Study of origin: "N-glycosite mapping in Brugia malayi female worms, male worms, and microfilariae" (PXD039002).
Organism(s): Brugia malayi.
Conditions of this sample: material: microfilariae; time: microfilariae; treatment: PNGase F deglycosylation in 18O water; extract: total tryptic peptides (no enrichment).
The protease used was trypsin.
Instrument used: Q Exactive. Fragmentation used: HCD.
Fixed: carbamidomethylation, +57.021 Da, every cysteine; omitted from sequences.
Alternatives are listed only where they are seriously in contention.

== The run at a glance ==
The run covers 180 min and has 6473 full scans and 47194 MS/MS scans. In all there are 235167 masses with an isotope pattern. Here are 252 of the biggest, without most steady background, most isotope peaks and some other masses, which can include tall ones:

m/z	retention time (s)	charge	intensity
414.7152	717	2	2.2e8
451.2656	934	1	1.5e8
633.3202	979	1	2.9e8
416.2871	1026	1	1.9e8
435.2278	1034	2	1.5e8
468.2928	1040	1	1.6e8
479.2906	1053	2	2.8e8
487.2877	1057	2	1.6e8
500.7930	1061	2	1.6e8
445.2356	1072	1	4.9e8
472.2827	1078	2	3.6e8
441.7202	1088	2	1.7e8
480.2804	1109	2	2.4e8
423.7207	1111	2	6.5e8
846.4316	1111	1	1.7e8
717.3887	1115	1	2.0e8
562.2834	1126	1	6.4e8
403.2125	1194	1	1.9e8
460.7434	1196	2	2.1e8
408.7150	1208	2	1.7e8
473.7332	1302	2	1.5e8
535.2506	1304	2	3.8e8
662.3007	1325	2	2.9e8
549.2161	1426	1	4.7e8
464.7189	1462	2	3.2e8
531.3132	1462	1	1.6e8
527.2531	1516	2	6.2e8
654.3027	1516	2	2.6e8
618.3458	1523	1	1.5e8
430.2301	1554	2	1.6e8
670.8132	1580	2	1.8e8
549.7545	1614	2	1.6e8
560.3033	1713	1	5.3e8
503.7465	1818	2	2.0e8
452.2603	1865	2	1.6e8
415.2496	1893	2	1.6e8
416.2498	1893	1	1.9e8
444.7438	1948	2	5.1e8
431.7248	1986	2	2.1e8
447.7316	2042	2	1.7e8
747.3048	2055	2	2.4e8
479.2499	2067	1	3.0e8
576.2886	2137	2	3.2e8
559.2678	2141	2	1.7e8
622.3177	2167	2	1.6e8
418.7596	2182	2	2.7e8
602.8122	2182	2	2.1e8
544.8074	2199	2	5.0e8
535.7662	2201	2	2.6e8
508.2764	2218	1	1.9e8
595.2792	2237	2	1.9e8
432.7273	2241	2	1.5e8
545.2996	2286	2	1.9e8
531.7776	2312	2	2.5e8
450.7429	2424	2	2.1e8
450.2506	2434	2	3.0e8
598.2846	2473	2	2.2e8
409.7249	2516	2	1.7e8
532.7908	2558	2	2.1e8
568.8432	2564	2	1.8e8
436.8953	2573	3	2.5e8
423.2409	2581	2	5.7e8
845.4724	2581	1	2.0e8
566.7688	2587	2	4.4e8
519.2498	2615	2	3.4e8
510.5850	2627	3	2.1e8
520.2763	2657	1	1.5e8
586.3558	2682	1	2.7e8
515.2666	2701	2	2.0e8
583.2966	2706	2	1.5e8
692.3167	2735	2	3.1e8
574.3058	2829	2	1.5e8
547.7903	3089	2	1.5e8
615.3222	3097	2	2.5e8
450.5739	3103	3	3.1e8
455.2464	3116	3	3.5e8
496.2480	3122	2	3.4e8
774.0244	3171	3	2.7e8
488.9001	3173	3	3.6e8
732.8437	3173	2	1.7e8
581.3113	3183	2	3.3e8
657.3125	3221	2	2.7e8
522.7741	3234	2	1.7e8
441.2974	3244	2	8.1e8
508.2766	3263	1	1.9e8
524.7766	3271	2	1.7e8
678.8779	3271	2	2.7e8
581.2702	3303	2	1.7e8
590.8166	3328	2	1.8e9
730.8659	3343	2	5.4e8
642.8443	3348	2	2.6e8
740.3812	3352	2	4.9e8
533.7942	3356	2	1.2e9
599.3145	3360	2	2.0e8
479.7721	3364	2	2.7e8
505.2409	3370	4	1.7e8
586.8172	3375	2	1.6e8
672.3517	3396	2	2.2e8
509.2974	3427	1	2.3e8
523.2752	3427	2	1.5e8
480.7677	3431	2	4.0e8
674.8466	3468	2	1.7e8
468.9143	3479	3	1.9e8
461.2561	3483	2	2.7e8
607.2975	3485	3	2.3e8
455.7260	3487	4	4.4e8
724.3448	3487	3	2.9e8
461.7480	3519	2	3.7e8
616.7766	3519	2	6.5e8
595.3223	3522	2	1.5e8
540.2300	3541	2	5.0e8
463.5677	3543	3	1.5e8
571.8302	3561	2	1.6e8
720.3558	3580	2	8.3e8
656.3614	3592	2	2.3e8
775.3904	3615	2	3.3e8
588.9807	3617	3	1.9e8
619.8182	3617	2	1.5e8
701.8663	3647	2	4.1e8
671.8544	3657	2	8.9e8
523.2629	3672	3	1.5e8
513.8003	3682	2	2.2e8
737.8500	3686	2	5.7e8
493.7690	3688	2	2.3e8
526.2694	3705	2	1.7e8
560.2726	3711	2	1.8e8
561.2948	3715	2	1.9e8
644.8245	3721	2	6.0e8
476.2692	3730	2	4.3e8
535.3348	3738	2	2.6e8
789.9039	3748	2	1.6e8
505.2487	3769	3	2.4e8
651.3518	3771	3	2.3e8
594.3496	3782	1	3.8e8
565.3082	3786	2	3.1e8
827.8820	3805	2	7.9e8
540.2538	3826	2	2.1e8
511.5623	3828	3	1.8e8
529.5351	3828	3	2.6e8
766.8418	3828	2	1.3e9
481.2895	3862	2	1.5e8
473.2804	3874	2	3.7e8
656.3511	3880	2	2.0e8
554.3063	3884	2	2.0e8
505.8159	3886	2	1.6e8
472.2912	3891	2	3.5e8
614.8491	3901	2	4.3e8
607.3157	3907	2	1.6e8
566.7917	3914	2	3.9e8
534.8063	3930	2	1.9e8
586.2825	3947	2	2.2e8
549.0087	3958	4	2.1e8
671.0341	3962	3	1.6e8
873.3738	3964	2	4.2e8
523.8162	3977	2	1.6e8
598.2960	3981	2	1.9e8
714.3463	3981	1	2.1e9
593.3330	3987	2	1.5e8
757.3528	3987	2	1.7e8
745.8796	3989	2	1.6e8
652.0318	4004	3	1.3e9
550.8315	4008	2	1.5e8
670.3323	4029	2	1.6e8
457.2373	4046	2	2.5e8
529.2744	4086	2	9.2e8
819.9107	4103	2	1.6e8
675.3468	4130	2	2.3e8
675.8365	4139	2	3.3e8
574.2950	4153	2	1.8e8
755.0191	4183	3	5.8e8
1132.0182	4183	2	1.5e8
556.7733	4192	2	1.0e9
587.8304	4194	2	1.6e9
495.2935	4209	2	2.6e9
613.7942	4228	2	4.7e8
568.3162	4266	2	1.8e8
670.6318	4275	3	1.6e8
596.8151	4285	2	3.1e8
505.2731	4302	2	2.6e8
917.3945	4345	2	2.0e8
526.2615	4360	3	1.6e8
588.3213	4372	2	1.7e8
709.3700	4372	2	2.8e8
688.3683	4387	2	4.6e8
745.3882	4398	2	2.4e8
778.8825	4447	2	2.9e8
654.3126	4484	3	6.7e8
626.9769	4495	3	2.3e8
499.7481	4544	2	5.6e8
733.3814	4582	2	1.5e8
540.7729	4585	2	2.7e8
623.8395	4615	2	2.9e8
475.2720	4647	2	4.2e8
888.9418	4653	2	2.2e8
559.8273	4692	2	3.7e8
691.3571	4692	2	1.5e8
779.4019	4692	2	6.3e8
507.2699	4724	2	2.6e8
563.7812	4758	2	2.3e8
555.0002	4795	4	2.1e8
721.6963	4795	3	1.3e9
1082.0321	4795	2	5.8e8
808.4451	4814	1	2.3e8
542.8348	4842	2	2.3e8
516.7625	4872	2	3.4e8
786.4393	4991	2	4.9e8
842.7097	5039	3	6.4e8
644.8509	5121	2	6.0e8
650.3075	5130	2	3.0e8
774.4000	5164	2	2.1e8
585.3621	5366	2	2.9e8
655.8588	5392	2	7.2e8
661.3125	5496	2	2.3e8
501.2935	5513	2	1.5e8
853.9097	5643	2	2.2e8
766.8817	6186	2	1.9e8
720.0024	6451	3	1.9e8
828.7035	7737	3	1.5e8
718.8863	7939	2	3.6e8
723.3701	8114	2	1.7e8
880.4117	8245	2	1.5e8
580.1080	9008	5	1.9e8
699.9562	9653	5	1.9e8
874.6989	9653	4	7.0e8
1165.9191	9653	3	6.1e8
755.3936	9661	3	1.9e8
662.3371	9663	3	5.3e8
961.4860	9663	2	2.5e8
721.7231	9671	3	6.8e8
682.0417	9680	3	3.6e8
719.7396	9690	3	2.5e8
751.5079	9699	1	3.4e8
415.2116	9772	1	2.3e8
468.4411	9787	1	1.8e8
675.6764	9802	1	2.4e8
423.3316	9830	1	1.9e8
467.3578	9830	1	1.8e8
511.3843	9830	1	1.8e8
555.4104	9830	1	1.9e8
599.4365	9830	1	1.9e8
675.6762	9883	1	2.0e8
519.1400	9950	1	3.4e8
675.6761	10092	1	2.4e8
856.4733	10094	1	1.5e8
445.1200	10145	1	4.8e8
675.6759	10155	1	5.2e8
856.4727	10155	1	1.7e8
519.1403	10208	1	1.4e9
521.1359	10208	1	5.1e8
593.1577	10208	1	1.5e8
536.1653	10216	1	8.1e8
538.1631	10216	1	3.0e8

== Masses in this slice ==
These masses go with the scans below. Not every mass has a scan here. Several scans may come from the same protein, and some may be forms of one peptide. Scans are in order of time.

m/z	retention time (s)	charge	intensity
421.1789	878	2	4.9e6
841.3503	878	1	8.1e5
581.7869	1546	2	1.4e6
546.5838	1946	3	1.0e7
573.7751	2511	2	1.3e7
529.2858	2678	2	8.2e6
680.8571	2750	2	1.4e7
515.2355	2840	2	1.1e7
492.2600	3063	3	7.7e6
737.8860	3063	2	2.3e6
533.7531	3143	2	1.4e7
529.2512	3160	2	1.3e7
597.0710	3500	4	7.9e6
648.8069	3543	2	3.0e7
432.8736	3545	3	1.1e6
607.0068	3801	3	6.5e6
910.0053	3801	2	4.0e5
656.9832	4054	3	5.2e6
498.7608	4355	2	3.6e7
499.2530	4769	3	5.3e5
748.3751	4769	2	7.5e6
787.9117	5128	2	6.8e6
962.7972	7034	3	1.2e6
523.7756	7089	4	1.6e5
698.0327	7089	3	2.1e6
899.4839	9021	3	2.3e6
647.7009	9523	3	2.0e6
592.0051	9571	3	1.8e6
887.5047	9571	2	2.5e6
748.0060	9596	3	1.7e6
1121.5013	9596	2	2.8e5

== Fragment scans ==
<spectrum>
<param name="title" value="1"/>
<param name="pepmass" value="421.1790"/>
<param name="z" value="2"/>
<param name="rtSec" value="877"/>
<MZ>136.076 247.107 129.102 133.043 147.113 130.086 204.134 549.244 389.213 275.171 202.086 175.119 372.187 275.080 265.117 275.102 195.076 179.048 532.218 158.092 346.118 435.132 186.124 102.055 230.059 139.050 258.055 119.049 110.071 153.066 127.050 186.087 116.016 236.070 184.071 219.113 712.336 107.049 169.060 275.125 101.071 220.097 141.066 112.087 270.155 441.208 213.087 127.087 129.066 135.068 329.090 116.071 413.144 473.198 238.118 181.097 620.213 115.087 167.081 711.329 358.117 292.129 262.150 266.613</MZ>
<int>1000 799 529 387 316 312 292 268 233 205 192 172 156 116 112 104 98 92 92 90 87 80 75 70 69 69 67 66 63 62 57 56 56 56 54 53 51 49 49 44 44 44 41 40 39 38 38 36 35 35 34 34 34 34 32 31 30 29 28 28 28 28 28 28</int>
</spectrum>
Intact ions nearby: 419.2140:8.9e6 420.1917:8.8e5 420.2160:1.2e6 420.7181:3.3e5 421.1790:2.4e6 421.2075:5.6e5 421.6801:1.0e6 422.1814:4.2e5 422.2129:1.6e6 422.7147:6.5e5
Call: EYCNAGK (95%)
Labelled peaks: 101.071: internal AG-CO; 102.055: a1; 129.066: internal AG; 129.102: y1-H2O; 130.086: y1-NH3; 133.043: immonium C(cam); 136.076: immonium Y; 147.113: y1; 158.092: internal NA-CO; 186.087: internal NA; 186.124: y2-H2O; 204.134: y2; 265.117: a2; 266.613: y5-NH3++; 275.080: internal CN; 275.102: b2-H2O; 275.125: y5++; 275.171: y3; 346.118: internal CNA; 372.187: y4-NH3; 389.213: y4; 435.132: b3-H2O; 532.218: y5-NH3; 549.244: y5; 620.213: b5-H2O

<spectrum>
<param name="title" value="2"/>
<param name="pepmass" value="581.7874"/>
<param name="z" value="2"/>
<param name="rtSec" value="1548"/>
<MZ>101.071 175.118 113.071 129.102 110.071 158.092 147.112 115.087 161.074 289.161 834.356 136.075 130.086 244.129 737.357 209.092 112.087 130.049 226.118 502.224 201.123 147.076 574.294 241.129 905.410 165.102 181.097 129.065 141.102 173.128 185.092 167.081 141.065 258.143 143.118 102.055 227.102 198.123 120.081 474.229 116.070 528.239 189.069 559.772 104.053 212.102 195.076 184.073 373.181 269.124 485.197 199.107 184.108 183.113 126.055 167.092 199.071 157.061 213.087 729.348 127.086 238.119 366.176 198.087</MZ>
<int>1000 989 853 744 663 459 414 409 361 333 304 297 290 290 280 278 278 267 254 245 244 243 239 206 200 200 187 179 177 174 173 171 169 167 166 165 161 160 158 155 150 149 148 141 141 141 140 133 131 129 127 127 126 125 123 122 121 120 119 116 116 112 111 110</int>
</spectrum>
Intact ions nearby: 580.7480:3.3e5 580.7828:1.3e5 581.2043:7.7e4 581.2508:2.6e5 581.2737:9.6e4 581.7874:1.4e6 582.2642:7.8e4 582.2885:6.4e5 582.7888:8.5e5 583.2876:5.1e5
Call: TRDEVQQMR (70%)
Labelled peaks: 101.071: immonium Q; 102.055: immonium E; 104.053: immonium M; 112.087: immonium R-NH3; 158.092: y1-NH3; 175.118: y1; 241.129: b2-NH3; 373.181: b3; 474.229: a4; 485.197: b4-NH3; 502.224: b4; 729.348: b6; 905.410: y7

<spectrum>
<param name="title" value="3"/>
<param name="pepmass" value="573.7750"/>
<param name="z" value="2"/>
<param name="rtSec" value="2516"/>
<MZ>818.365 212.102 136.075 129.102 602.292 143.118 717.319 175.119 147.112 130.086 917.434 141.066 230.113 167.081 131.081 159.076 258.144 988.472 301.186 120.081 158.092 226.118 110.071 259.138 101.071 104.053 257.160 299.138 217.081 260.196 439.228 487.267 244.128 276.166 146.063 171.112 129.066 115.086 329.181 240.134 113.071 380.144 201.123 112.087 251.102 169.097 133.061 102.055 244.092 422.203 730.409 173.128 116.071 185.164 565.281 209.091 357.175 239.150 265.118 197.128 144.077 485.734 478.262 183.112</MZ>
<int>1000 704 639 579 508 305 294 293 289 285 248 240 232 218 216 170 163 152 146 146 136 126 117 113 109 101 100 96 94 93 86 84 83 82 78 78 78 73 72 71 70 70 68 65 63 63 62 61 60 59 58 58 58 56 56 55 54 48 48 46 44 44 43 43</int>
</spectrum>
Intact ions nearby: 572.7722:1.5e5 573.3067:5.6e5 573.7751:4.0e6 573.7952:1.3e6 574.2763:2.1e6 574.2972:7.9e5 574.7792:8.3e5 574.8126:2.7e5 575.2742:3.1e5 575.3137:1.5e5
Call: ASAVTDYYTR (99%)
Labelled peaks: 112.087: immonium R-NH3; 131.081: a2; 136.075: immonium Y; 141.066: b2-H2O; 143.118: internal AV-CO; 158.092: y1-NH3; 159.076: b2; 171.112: internal AV; 173.128: internal VT-CO; 175.119: y1; 183.112: internal VT-H2O; 201.123: internal VT; 212.102: b3-H2O; 217.081: internal TD; 230.113: b3; 240.134: internal SAV-H2O; 258.144: internal SAV; 259.138: y2-NH3; 265.118: internal YT; 276.166: y2; 301.186: a4; 329.181: b4; 380.144: internal TDY; 422.203: y3-NH3; 439.228: y3; 485.734: y8-H2O++; 602.292: y4; 717.319: y5; 818.365: y6; 917.434: y7; 988.472: y8

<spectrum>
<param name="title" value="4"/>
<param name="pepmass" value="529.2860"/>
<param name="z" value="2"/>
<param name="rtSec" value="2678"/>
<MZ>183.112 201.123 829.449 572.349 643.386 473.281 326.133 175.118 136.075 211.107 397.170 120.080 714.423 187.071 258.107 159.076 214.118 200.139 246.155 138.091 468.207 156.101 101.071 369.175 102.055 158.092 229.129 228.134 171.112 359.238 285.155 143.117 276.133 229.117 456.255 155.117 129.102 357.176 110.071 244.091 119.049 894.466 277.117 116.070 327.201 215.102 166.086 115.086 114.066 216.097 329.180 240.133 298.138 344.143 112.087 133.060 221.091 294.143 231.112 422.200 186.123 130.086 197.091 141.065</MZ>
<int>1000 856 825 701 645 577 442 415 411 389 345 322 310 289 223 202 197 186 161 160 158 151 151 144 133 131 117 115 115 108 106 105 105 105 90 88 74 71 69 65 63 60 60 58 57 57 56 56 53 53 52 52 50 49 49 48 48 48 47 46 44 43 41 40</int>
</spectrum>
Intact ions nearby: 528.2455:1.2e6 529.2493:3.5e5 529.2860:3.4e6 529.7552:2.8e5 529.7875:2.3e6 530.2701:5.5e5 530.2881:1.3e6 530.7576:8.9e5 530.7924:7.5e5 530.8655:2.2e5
Call: EVDAAVNIAR (99%)
Labelled peaks: 102.055: a1; 112.087: immonium R-NH3; 143.117: internal AV-CO; 158.092: y1-NH3; 159.076: internal DA-CO; 171.112: internal AV; 175.118: y1; 186.123: internal VN-CO; 187.071: internal DA; 200.139: internal NI-CO; 201.123: a2; 211.107: b2-H2O; 214.118: internal VN; 215.102: internal VD; 228.134: internal NI; 229.117: b2; 229.129: y2-NH3; 246.155: y2; 258.107: internal DAA; 285.155: internal AVN; 326.133: b3-H2O; 327.201: internal VNI; 344.143: b3; 357.176: internal VDAA; 359.238: y3; 397.170: b4-H2O; 456.255: y4-NH3; 468.207: b5-H2O; 473.281: y4; 572.349: y5; 643.386: y6; 714.423: y7; 829.449: y8

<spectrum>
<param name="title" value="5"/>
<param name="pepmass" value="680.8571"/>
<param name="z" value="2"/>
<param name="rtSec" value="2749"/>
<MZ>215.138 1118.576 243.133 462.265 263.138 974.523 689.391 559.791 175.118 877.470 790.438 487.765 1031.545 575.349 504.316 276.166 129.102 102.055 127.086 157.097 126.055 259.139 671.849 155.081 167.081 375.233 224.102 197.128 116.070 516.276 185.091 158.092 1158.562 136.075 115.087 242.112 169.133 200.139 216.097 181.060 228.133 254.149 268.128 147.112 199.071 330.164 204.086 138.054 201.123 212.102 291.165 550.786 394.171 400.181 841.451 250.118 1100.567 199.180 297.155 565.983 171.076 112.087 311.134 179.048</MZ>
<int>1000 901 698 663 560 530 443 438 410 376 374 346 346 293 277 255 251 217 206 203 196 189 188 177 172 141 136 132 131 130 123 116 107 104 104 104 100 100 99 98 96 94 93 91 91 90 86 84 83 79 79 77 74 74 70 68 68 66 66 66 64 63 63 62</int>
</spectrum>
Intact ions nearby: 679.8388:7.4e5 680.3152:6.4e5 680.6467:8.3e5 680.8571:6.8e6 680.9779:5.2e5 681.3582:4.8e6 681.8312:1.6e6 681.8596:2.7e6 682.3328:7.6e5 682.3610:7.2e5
Call: LESGPSTNISVTR (99%)
Labelled peaks: 102.055: immonium E; 112.087: immonium R-NH3; 127.086: internal GP-CO; 155.081: internal GP; 157.097: internal PS-CO; 158.092: y1-NH3; 167.081: internal PS-H2O; 175.118: y1; 185.091: internal PS; 200.139: internal NI-CO; 201.123: internal IS; 215.138: a2; 216.097: internal TN; 224.102: internal SGP-H2O; 228.133: internal NI; 242.112: internal SGP; 243.133: b2; 259.139: y2-NH3; 276.166: y2; 330.164: b3; 375.233: y3; 400.181: internal PSTN; 462.265: y4; 487.765: y9++; 516.276: y10++; 550.786: y11-H2O++; 559.791: y11++; 575.349: y5; 671.849: precursor-H2O++; 689.391: y6; 790.438: y7; 877.470: y8; 974.523: y9; 1031.545: y10; 1100.567: y11-H2O; 1118.576: y11

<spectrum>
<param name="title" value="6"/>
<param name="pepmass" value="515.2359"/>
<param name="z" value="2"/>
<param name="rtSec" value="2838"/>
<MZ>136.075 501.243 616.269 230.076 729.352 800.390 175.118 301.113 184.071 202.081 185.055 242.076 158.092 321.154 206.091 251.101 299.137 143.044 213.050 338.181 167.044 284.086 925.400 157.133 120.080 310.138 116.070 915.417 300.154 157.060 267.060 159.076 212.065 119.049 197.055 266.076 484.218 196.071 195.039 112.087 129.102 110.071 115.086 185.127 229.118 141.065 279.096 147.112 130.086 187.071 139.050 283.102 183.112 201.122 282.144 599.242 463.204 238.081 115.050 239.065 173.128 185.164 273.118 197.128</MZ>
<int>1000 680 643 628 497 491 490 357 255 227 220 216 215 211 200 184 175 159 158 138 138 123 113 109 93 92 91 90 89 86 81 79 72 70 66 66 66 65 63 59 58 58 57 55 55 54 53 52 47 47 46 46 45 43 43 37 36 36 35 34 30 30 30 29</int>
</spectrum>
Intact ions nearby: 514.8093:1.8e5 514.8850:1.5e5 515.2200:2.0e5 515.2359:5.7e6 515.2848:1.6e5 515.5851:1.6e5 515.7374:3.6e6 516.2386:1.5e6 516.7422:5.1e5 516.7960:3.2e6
Call: NDALDYYR (99%)
Labelled peaks: 112.087: immonium R-NH3; 136.075: immonium Y; 157.133: internal AL-CO; 158.092: y1-NH3; 159.076: internal DA-CO; 175.118: y1; 185.127: internal AL; 187.071: internal DA; 201.122: internal LD-CO; 202.081: a2; 212.065: b2-H2O; 213.050: b2-NH3; 229.118: internal LD; 230.076: b2; 251.101: internal DY-CO; 273.118: a3; 279.096: internal DY; 283.102: b3-H2O; 284.086: b3-NH3; 300.154: internal DAL; 301.113: b3; 321.154: y2-NH3; 338.181: y2; 484.218: y3-NH3; 501.243: y3; 599.242: y4-NH3; 616.269: y4; 729.352: y5; 800.390: y6; 915.417: y7

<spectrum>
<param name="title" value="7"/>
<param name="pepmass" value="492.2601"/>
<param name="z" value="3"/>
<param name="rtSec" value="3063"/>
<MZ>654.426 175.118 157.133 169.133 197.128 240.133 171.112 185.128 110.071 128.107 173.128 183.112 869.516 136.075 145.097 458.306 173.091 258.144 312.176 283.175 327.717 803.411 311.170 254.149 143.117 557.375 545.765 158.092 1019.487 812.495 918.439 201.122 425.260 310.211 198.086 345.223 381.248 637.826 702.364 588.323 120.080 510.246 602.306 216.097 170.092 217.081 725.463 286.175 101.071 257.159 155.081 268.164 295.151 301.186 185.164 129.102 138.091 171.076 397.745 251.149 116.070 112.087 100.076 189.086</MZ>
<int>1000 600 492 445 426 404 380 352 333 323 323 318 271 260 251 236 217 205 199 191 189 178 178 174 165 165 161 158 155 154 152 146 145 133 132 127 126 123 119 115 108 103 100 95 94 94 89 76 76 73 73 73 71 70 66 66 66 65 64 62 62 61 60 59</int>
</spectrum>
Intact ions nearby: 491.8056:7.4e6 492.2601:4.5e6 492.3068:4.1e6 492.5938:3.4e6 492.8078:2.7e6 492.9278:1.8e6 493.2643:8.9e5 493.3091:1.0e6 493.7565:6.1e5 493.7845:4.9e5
Call: VTALATDTNYLHR (99%)
Labelled peaks: 110.071: immonium H; 112.087: immonium R-NH3; 136.075: immonium Y; 158.092: y1-NH3; 173.128: a2; 175.118: y1; 183.112: b2-H2O; 201.122: b2; 254.149: b3-H2O; 268.164: internal TAL-H2O; 286.175: internal TAL; 295.151: y2-NH3; 312.176: y2; 425.260: y3; 510.246: y8++; 545.765: y9++; 588.323: y4; 602.306: y10++; 637.826: y11++; 702.364: y5; 803.411: y6; 918.439: y7; 1019.487: y8
Likely co-fragmented peptide: LGSAPVIAVR/2 at m/z 491.81, with 171.112: b2; 258.144: b3; 345.223: y3; 458.306: y4; 557.375: y5; 654.426: y6; 725.463: y7; 812.495: y8; 869.516: y9

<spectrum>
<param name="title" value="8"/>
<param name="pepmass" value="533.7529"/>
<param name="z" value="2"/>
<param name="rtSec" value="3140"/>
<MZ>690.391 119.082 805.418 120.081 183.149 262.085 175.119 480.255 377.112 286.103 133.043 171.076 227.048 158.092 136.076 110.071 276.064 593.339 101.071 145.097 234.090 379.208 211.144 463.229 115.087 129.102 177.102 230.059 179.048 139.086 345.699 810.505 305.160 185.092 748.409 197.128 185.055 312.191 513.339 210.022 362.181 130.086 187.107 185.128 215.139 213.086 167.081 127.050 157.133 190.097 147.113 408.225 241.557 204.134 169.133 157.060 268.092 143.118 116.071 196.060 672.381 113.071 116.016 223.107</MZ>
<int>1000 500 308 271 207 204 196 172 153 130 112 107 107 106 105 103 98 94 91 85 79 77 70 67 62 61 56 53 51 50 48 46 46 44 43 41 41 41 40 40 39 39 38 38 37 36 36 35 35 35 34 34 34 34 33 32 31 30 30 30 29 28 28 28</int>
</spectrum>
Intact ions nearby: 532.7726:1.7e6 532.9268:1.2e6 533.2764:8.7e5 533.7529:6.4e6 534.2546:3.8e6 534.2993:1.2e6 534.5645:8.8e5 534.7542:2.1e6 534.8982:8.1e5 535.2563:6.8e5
Call: TCDPITGFR (99%)
Labelled peaks: 120.081: immonium F; 133.043: immonium C(cam); 158.092: y1-NH3; 175.119: y1; 183.149: internal PI-CO; 185.092: internal DP-CO; 197.128: internal IT-H2O; 211.144: internal PI; 213.086: internal DP; 215.139: internal IT; 234.090: a2; 262.085: b2; 276.064: internal CD; 305.160: y2-NH3; 312.191: internal PIT; 345.699: y6++; 362.181: y3-NH3; 377.112: b3; 379.208: y3; 463.229: y4-NH3; 480.255: y4; 593.339: y5; 672.381: y6-H2O; 690.391: y6; 805.418: y7

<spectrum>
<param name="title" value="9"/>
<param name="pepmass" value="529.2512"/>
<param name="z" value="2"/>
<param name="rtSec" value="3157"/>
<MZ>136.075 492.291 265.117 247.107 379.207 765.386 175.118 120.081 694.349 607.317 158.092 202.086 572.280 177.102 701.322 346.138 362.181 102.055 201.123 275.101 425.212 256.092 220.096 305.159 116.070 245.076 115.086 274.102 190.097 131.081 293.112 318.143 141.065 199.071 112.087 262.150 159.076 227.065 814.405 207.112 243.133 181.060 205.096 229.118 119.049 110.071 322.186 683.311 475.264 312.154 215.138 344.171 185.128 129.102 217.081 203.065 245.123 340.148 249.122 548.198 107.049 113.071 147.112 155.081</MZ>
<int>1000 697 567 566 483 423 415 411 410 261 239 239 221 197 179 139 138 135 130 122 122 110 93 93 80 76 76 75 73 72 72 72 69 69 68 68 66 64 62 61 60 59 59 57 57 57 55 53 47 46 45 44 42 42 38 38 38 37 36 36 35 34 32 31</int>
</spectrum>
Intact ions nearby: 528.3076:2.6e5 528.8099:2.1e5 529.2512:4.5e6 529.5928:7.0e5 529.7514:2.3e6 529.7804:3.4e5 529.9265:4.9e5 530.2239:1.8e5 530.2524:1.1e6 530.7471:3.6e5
Call: EYASDIGFR (99%)
Labelled peaks: 102.055: a1; 112.087: immonium R-NH3; 120.081: immonium F; 131.081: internal AS-CO; 136.075: immonium Y; 141.065: internal AS-H2O; 158.092: y1-NH3; 159.076: internal AS; 175.118: y1; 177.102: internal GF-CO; 201.123: internal DI-CO; 203.065: internal SD; 205.096: internal GF; 229.118: internal DI; 256.092: internal ASD-H2O; 265.117: a2; 274.102: internal ASD; 275.101: b2-H2O; 293.112: b2; 305.159: y2-NH3; 322.186: y2; 346.138: b3-H2O; 362.181: y3-NH3; 379.207: y3; 475.264: y4-NH3; 492.291: y4; 548.198: b5-H2O; 607.317: y5; 694.349: y6; 765.386: y7

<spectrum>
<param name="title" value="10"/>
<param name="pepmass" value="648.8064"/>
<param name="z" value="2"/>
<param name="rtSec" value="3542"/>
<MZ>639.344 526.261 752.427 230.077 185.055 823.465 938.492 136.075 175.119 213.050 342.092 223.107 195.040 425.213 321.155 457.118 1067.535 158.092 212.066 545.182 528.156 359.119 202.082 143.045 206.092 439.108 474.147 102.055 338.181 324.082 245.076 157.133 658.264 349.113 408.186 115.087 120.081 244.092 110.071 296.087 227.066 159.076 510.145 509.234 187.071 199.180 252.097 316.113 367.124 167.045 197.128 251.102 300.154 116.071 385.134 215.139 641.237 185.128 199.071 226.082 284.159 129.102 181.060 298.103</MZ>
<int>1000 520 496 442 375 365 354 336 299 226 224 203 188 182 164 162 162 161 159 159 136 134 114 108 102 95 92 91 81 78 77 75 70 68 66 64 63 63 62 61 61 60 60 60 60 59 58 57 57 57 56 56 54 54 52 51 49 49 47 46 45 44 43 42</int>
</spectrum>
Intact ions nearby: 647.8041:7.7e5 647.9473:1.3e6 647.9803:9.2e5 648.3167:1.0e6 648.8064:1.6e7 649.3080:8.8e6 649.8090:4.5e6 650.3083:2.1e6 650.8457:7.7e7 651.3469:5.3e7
Call: DNEDAIITSYR (99%)
Labelled peaks: 102.055: immonium E; 136.075: immonium Y; 157.133: internal AI-CO; 158.092: y1-NH3; 159.076: internal DA-CO; 175.119: y1; 185.128: internal AI; 187.071: internal DA; 197.128: internal IT-H2O; 202.082: a2; 212.066: b2-H2O; 213.050: b2-NH3; 215.139: internal IT; 223.107: internal SY-CO; 226.082: internal NE-H2O; 227.066: internal ED-H2O; 230.077: b2; 244.092: internal NE; 245.076: internal ED; 251.102: internal SY; 298.103: internal EDA-H2O; 300.154: internal DAI; 316.113: internal EDA; 321.155: y2-NH3; 338.181: y2; 342.092: b3-NH3; 359.119: b3; 408.186: y3-NH3; 425.213: y3; 457.118: b4-NH3; 474.147: b4; 509.234: y4-NH3; 526.261: y4; 528.156: b5-NH3; 545.182: b5; 639.344: y5; 641.237: b6-NH3; 658.264: b6; 752.427: y6; 823.465: y7; 938.492: y8; 1067.535: y9

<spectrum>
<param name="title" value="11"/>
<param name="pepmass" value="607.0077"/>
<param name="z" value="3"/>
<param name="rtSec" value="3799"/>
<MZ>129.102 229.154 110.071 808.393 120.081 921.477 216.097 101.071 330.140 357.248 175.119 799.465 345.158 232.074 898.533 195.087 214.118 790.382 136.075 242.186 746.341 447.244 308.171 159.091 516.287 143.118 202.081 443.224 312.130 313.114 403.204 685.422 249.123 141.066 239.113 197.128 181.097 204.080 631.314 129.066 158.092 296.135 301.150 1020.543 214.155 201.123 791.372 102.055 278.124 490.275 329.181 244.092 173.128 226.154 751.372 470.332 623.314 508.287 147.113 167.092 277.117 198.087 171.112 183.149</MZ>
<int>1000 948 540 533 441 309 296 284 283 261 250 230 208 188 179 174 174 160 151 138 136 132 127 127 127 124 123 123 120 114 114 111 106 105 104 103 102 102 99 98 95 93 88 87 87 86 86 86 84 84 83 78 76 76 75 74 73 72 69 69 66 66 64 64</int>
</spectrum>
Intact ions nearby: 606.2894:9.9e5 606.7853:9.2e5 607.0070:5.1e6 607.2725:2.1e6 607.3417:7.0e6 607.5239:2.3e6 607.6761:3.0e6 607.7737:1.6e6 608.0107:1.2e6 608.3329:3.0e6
Call: IGHTVDQGIVNSQIKPL (99%)
Labelled peaks: 101.071: immonium Q; 110.071: immonium H; 143.118: a2; 171.112: b2; 229.154: y2; 278.124: internal GHT-H2O; 296.135: internal GHT; 301.150: internal VNS; 308.171: b3; 312.130: internal NSQ-H2O; 329.181: internal SQI; 330.140: internal NSQ; 357.248: y3; 443.224: internal NSQI; 470.332: y4; 490.275: b5-H2O; 508.287: b5; 623.314: b6; 685.422: y6; 751.372: b7; 790.382: b8-H2O; 791.372: b8-NH3; 799.465: y7; 808.393: b8; 898.533: y8; 921.477: b9; 1020.543: b10

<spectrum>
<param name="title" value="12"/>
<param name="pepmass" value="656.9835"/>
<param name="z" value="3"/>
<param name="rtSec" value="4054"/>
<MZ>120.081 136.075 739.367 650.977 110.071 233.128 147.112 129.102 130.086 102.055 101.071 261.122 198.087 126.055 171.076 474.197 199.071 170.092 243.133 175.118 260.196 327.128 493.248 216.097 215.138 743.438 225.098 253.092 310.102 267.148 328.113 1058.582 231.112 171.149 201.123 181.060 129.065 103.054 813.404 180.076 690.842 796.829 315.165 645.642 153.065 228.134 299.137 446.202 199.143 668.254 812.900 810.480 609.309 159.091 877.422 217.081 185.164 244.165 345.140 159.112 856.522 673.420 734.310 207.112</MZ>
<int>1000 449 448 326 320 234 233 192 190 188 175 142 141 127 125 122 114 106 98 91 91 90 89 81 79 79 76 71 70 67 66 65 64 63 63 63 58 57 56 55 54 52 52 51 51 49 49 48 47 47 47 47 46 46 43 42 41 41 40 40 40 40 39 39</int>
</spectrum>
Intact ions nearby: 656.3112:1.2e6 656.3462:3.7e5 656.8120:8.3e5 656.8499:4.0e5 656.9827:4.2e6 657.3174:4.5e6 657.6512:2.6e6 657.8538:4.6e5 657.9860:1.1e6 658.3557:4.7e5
Call: unidentified

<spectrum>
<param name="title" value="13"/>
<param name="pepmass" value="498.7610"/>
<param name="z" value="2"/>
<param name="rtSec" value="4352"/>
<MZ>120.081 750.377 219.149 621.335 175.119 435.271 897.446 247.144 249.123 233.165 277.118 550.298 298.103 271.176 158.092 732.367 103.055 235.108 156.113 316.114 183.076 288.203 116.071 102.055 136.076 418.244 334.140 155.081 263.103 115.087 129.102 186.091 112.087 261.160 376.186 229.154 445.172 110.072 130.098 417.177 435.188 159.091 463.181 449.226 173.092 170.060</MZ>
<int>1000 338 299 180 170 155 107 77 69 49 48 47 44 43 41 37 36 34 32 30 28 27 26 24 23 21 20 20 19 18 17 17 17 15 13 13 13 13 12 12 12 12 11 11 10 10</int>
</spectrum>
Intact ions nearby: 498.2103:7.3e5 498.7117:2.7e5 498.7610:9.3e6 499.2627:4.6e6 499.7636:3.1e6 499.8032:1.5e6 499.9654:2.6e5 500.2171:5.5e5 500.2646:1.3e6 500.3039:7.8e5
Call: VFEADFLR (99%)
Labelled peaks: 102.055: immonium E; 112.087: immonium R-NH3; 120.081: immonium F; 158.092: y1-NH3; 175.119: y1; 219.149: a2; 233.165: internal FL-CO; 235.108: internal DF-CO; 247.144: b2; 249.123: internal FE-CO; 261.160: internal FL; 263.103: internal DF; 271.176: y2-NH3; 277.118: internal FE; 288.203: y2; 298.103: internal EAD-H2O; 316.114: internal EAD; 334.140: internal ADF; 376.186: b3; 418.244: y3-NH3; 435.271: y3; 449.226: y7++; 463.181: internal FEAD; 550.298: y4; 621.335: y5; 732.367: y6-H2O; 750.377: y6; 897.446: y7

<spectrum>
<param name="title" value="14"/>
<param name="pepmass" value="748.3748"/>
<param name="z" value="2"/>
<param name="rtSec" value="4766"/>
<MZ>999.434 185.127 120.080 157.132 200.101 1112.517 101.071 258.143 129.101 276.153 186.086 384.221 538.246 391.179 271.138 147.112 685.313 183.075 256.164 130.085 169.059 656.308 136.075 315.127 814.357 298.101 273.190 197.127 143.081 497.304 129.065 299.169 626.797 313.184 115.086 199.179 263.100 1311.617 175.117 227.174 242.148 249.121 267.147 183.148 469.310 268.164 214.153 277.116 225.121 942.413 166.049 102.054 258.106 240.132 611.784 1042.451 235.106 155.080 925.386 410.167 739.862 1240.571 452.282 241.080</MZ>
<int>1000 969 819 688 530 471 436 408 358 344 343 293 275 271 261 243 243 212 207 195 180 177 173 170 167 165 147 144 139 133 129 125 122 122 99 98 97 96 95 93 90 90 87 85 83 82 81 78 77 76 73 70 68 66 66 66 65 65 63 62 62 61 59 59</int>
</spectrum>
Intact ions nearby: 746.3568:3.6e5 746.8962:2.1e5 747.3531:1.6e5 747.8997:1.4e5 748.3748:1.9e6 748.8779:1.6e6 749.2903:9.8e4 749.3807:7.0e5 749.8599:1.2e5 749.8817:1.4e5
Call: LAAQLGQEFFDEK (99%)
Labelled peaks: 101.071: immonium Q; 102.054: immonium E; 115.086: internal AA-CO; 120.080: immonium F; 129.101: y1-H2O; 130.085: y1-NH3; 143.081: internal AA; 147.112: y1; 157.132: a2; 185.127: b2; 186.086: internal GQ; 200.101: internal AQ; 214.153: internal QL-CO; 235.106: internal FD-CO; 242.148: internal QL; 249.121: internal EF-CO; 256.164: b3; 258.106: internal QE; 258.143: y2-H2O; 263.100: internal FD; 271.138: internal AAQ; 276.153: y2; 277.116: internal EF; 299.169: internal QLG; 313.184: internal AQL; 315.127: internal GQE; 384.221: b4; 391.179: y3; 410.167: internal FFD; 469.310: a5; 497.304: b5; 538.246: y4; 611.784: y10-H2O++; 656.308: y11++; 685.313: y5; 739.862: precursor-NH3++; 814.357: y6; 925.386: y7-NH3; 942.413: y7; 999.434: y8; 1112.517: y9; 1240.571: y10; 1311.617: y11

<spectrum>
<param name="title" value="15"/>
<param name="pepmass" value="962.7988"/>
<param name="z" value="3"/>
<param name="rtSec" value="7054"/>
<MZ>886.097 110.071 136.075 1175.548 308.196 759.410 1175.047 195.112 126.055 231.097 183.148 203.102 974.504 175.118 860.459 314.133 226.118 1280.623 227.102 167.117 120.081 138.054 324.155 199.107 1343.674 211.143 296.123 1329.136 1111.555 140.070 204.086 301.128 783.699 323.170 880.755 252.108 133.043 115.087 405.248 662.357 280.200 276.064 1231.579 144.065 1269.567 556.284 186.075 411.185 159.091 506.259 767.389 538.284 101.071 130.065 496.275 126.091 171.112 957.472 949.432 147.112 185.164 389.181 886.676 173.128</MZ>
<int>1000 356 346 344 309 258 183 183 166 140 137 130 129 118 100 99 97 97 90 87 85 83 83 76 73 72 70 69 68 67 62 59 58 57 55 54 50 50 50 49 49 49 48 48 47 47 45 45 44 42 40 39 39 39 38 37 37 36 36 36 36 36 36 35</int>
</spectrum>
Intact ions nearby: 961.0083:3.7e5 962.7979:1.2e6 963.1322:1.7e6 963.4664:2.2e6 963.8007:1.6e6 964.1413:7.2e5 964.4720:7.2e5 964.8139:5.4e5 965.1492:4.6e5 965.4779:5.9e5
Call: TEPPLPPESLYCDIYHNTPPQYVR (90%)
Labelled peaks: 101.071: immonium Q; 110.071: immonium H; 133.043: immonium C(cam); 136.075: immonium Y; 175.118: y1; 203.102: a2; 231.097: b2; 296.123: internal PES-H2O; 308.196: internal PPL; 314.133: internal PES; 323.170: y5-NH3++; 324.155: internal EPP; 389.181: internal PQY; 405.248: internal PPLP; 411.185: internal PPES; 538.284: b5; 556.284: y9++; 662.357: y5; 759.410: y6; 860.459: y7; 886.097: y22+++; 957.472: y8-NH3; 974.504: y8; 1111.555: y9; 1175.047: y19++; 1175.548: y19++ isotope; 1231.579: y20++

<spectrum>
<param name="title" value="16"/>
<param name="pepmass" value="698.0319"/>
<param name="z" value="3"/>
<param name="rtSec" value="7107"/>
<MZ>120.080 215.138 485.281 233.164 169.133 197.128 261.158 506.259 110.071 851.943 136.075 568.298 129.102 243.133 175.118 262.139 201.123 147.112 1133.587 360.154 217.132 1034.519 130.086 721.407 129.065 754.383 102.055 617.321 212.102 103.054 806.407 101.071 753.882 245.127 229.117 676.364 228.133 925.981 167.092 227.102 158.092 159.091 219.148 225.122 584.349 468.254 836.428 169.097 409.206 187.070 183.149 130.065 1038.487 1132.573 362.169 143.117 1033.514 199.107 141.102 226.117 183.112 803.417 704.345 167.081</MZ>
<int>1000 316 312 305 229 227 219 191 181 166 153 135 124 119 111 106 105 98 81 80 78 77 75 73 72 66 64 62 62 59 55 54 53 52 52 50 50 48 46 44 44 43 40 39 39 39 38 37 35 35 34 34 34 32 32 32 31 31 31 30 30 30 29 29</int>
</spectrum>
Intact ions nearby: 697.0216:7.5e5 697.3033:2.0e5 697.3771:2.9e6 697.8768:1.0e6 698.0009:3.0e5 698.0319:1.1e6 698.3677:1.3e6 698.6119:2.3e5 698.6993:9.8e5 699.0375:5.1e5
Call: EIFPVVQQLSDDHVPNVR (99%)
Labelled peaks: 101.071: immonium Q; 102.055: a1; 110.071: immonium H; 120.080: immonium F; 158.092: y1-NH3; 169.133: internal PV-CO; 175.118: y1; 183.112: internal LS-H2O; 197.128: internal PV; 201.123: internal LS; 212.102: internal PN; 215.138: a2; 217.132: internal FP-CO; 225.122: b2-H2O; 228.133: internal VQ; 243.133: b2; 245.127: internal FP; 468.254: y4-NH3; 485.281: y4; 568.298: y15+++; 584.349: y5; 617.321: y16+++; 704.345: y12++; 721.407: y6; 753.882: y13++; 754.383: y13++ isotope; 803.417: y14++; 836.428: y7; 851.943: y15++; 1038.487: y9
Likely co-fragmented peptide: LFVDIEGLPFDK/2 at m/z 696.87, with 147.112: y1; 261.158: b2; 262.139: y2; 409.206: y3; 506.259: y4; 676.364: y6; 1033.514: y9

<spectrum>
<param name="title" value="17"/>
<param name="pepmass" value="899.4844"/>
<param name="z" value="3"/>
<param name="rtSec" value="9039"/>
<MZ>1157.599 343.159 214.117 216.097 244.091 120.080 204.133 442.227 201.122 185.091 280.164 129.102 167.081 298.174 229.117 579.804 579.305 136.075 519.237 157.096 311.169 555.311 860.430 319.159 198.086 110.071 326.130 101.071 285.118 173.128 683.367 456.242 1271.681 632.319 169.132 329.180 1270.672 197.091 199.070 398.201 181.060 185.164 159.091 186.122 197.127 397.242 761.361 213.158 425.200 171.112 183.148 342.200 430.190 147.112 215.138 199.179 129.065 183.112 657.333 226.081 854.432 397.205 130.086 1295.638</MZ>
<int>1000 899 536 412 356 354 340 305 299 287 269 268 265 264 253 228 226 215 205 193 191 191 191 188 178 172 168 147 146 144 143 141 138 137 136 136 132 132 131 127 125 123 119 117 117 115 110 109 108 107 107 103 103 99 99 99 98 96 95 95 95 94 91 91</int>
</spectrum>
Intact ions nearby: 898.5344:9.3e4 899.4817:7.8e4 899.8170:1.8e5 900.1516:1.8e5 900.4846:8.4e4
Call: VNEVIGASQLSQSLLPSIVELAEDGK (99%)
Labelled peaks: 101.071: immonium Q; 129.065: internal GA; 129.102: y1-H2O; 130.086: y1-NH3; 147.112: y1; 157.096: internal PS-CO; 167.081: internal PS-H2O; 171.112: internal IG; 173.128: internal LS-CO; 183.112: internal LS-H2O; 185.091: internal PS; 185.164: internal VI-CO; 186.122: a2; 197.091: b2-NH3; 198.086: internal SQ-H2O; 201.122: internal LS; 204.133: y2; 213.158: internal VI; 214.117: b2; 216.097: internal SQ; 226.081: internal NE-H2O; 229.117: internal EV; 244.091: internal NE; 280.164: internal LPS-H2O; 298.174: internal LPS; 311.169: internal SQL-H2O; 319.159: y3; 326.130: b3-NH3; 329.180: internal SQL; 342.200: internal EVI; 343.159: b3; 397.242: internal PSIV; 425.200: b4-NH3; 430.190: y4-H2O; 442.227: b4; 456.242: internal NEVI; 519.237: y5; 555.311: b5; 579.305: y11++; 579.804: y11++ isotope; 632.319: y6; 683.367: b7; 761.361: y7; 860.430: y8; 1157.599: y11; 1270.672: y12; 1271.681: y12 isotope

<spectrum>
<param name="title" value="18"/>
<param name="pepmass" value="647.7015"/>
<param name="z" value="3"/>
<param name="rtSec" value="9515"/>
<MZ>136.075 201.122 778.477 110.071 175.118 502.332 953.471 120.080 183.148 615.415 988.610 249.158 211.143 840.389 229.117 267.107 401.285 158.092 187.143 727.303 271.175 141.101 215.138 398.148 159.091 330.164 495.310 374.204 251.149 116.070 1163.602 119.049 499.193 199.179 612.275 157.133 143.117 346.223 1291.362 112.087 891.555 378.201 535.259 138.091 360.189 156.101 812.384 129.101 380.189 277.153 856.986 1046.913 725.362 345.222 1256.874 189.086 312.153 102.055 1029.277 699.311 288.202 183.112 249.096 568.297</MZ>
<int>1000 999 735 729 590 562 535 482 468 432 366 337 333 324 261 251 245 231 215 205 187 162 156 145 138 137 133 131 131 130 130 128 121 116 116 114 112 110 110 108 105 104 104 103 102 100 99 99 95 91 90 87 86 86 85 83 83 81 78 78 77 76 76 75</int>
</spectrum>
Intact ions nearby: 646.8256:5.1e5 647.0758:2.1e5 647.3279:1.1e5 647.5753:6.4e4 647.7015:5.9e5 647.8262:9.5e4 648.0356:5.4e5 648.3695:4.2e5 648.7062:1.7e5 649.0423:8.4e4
Call: DLTMEHLLPIYLTLLR (99%)
Labelled peaks: 102.055: immonium E; 110.071: immonium H; 112.087: immonium R-NH3; 136.075: immonium Y; 158.092: y1-NH3; 175.118: y1; 183.148: internal LP-CO; 187.143: internal LT-CO; 201.122: a2; 211.143: internal LP; 215.138: internal LT; 229.117: b2; 249.096: internal EH-H2O; 249.158: internal IY-CO; 251.149: internal HL; 267.107: internal EH; 271.175: y2-NH3; 277.153: internal IY; 288.202: y2; 312.153: b3-H2O; 330.164: b3; 360.189: internal YLT-H2O; 374.204: internal PIY; 378.201: internal YLT; 380.189: internal EHL; 398.148: internal MEH; 401.285: y3; 499.193: internal TMEH; 502.332: y4; 615.415: y5; 699.311: a6; 727.303: b6; 778.477: y6; 840.389: b7; 856.986: y14++; 891.555: y7; 953.471: b8; 988.610: y8; 1163.602: b10

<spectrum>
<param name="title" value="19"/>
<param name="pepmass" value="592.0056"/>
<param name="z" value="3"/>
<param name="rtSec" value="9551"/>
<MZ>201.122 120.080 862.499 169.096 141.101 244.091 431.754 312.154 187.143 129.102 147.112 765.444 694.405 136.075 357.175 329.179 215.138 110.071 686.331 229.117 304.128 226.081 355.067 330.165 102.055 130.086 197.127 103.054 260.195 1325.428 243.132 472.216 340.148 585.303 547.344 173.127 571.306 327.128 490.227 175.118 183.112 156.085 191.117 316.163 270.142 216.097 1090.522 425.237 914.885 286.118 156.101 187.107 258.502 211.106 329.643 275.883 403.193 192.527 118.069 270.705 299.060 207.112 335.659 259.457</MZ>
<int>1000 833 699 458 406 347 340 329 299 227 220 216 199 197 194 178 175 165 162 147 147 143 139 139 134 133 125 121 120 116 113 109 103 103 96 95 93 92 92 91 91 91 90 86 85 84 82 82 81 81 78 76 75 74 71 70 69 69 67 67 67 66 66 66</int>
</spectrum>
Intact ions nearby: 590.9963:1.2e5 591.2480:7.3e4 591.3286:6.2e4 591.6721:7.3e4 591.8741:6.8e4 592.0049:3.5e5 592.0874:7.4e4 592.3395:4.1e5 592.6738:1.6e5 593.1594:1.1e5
Call: DITINELLPAFSSLLK (99%)
Labelled peaks: 102.055: immonium E; 120.080: immonium F; 129.102: y1-H2O; 130.086: y1-NH3; 141.101: internal PA-CO; 147.112: y1; 169.096: internal PA; 187.143: y3++; 197.127: internal IT-H2O; 201.122: a2; 211.106: b2-H2O; 215.138: internal IT; 216.097: internal NE-CO; 226.081: internal NE-H2O; 229.117: b2; 243.132: internal EL; 244.091: internal NE; 260.195: y2; 312.154: b3-H2O; 316.163: internal PAF; 329.179: internal TIN; 330.165: b3; 357.175: internal INE; 403.193: internal PAFS; 425.237: b4-H2O; 431.754: y8++; 490.227: internal PAFSS; 547.344: y5; 686.331: b6; 694.405: y6; 765.444: y7; 862.499: y8

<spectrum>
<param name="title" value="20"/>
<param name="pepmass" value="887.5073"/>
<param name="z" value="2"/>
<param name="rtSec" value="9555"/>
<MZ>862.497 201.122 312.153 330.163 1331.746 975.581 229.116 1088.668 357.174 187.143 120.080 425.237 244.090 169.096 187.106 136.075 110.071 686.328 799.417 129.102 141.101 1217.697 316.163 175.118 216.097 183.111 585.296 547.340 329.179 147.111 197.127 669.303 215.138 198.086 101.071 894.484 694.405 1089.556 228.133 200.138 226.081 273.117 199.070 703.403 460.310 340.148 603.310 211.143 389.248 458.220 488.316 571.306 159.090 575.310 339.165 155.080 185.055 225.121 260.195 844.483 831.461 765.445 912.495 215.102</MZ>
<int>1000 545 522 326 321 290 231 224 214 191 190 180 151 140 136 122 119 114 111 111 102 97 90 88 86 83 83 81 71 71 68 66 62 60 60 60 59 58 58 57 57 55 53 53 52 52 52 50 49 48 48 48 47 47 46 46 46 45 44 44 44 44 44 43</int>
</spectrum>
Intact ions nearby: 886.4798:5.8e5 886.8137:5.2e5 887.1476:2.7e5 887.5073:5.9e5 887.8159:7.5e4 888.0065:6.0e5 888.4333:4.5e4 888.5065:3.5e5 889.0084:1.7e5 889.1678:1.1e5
The same neutral mass as scan 19, in a different charge state and at about the same time. Shared peaks include that scan's b3, b6, y1, y2, y5, y6, y7 and y8.
Call: DITINELLPAFSSLLK (99%)
Labelled peaks: 120.080: immonium F; 129.102: y1-H2O; 141.101: internal PA-CO; 147.111: y1; 169.096: internal PA; 187.143: internal IT-CO; 197.127: internal IT-H2O; 200.138: internal IN-CO; 201.122: a2; 211.143: internal LP; 215.138: internal IT; 216.097: internal NE-CO; 226.081: internal NE-H2O; 228.133: internal IN; 229.116: b2; 244.090: internal NE; 260.195: y2; 312.153: b3-H2O; 316.163: internal PAF; 329.179: internal TIN; 330.163: b3; 339.165: internal INE-H2O; 357.174: internal INE; 425.237: b4-H2O; 458.220: internal TINE; 460.310: y4; 547.340: y5; 603.310: internal PAFSSL; 669.303: b6-NH3; 686.328: b6; 694.405: y6; 765.445: y7; 799.417: b7; 844.483: y8-H2O; 862.497: y8; 894.484: b8-H2O; 912.495: b8; 975.581: y9; 1088.668: y10; 1217.697: y11; 1331.746: y12

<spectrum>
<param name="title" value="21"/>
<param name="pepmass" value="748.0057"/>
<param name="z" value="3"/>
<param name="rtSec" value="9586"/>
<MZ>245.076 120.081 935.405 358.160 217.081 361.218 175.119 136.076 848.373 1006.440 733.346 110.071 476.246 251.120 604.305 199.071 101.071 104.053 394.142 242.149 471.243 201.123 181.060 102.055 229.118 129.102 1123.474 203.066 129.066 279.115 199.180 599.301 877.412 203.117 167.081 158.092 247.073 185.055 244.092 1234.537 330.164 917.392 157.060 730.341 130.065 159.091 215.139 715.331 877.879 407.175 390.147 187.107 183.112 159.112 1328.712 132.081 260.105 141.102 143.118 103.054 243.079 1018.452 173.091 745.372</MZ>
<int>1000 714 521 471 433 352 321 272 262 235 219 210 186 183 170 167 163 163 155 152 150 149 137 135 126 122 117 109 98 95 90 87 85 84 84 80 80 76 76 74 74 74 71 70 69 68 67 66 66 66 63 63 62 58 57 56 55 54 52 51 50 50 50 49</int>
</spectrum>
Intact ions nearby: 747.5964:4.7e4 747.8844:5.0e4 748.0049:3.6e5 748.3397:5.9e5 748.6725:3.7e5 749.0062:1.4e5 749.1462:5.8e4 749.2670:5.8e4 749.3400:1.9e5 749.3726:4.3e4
Call: DELLQMFMDLASDEQDSVR (99%)
Labelled peaks: 101.071: immonium Q; 102.055: immonium E; 104.053: immonium M; 120.081: immonium F; 158.092: y1-NH3; 159.112: internal SV-CO; 175.119: y1; 185.055: internal SD-H2O; 187.107: internal SV; 201.123: internal DL-CO; 203.066: internal SD; 217.081: a2; 229.118: internal DL; 242.149: internal LQ; 244.092: internal QD; 245.076: b2; 247.073: internal MD; 251.120: internal MF-CO; 260.105: internal QM; 279.115: internal MF; 330.164: a3; 358.160: b3; 361.218: y3; 394.142: internal FMD; 407.175: internal QMF; 471.243: b4; 476.246: y4; 599.301: b5; 604.305: y5; 715.331: y6-H2O; 730.341: b6; 733.346: y6; 848.373: y7; 877.412: b7; 917.392: y8-H2O; 935.405: y8; 1006.440: y9; 1123.474: b9

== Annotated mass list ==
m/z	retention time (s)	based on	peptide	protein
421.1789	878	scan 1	EYCNAGK	bma-pdha-1.2
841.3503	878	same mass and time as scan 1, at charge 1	EYCNAGK	bma-pdha-1.2
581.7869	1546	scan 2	TRDEVQQMR (uncertain)	bma-pdha-1.2, if the peptide is right
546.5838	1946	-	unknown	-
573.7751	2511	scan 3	ASAVTDYYTR	bma-pdha-1.2
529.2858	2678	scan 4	EVDAAVNIAR	bma-pdha-1.2
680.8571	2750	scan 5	LESGPSTNISVTR	bma-pdha-1.2
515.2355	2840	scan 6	NDALDYYR	bma-pdha-1.2
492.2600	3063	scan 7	VTALATDTNYLHR	bma-paa-1
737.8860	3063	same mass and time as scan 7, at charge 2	VTALATDTNYLHR	bma-paa-1
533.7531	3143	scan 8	TCDPITGFR	bma-pdha-1.2
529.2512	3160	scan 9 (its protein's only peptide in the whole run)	EYASDIGFR	Bma-rps-29 (rests on one peptide)
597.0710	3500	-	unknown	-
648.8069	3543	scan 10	DNEDAIITSYR	bma-pdha-1.2
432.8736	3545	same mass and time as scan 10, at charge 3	DNEDAIITSYR	bma-pdha-1.2
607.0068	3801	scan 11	IGHTVDQGIVNSQIKPL	bma-paa-1
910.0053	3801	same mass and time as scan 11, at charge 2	IGHTVDQGIVNSQIKPL	bma-paa-1
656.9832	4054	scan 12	unknown	-
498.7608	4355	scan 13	VFEADFLR	bma-paa-1
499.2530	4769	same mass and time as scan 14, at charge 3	LAAQLGQEFFDEK	bma-paa-1
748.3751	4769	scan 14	LAAQLGQEFFDEK	bma-paa-1
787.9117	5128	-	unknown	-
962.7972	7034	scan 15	TEPPLPPESLYCDIYHNTPPQYVR	bma-pdha-1.2
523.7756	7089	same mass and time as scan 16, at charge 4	EIFPVVQQLSDDHVPNVR	bma-paa-1
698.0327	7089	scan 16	EIFPVVQQLSDDHVPNVR	bma-paa-1
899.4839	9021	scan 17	VNEVIGASQLSQSLLPSIVELAEDGK	bma-paa-1
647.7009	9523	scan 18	DLTMEHLLPIYLTLLR	bma-paa-1
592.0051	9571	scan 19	DITINELLPAFSSLLK	bma-paa-1
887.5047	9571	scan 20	DITINELLPAFSSLLK	bma-paa-1
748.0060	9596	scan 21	DELLQMFMDLASDEQDSVR	bma-paa-1
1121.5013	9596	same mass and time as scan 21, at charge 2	DELLQMFMDLASDEQDSVR	bma-paa-1

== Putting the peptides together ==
- Scans 1, 3, 4, 5, 6, 8, 10 and 15: 8 peptides of Pyruvate dehydrogenase E1 component subunit alpha (bma-pdha-1.2, A0A0I9N8T4). These scans cover residues 45-65, 108-118, 235-244, 270-276, 312-320 and 344-377 of its 403 residues. Scan 2 may belong here too.
- Scans 7, 11, 13, 14, 16, 17, 18, 19, 20 and 21: 9 peptides of Protein phosphatase PP2A regulatory subunit A (bma-paa-1, A0A0J9XLP4). These scans cover residues 199-225, 281-296, 363-378, 395-420, 434-446, 490-502, 524-541 and 551-567 of its 594 residues.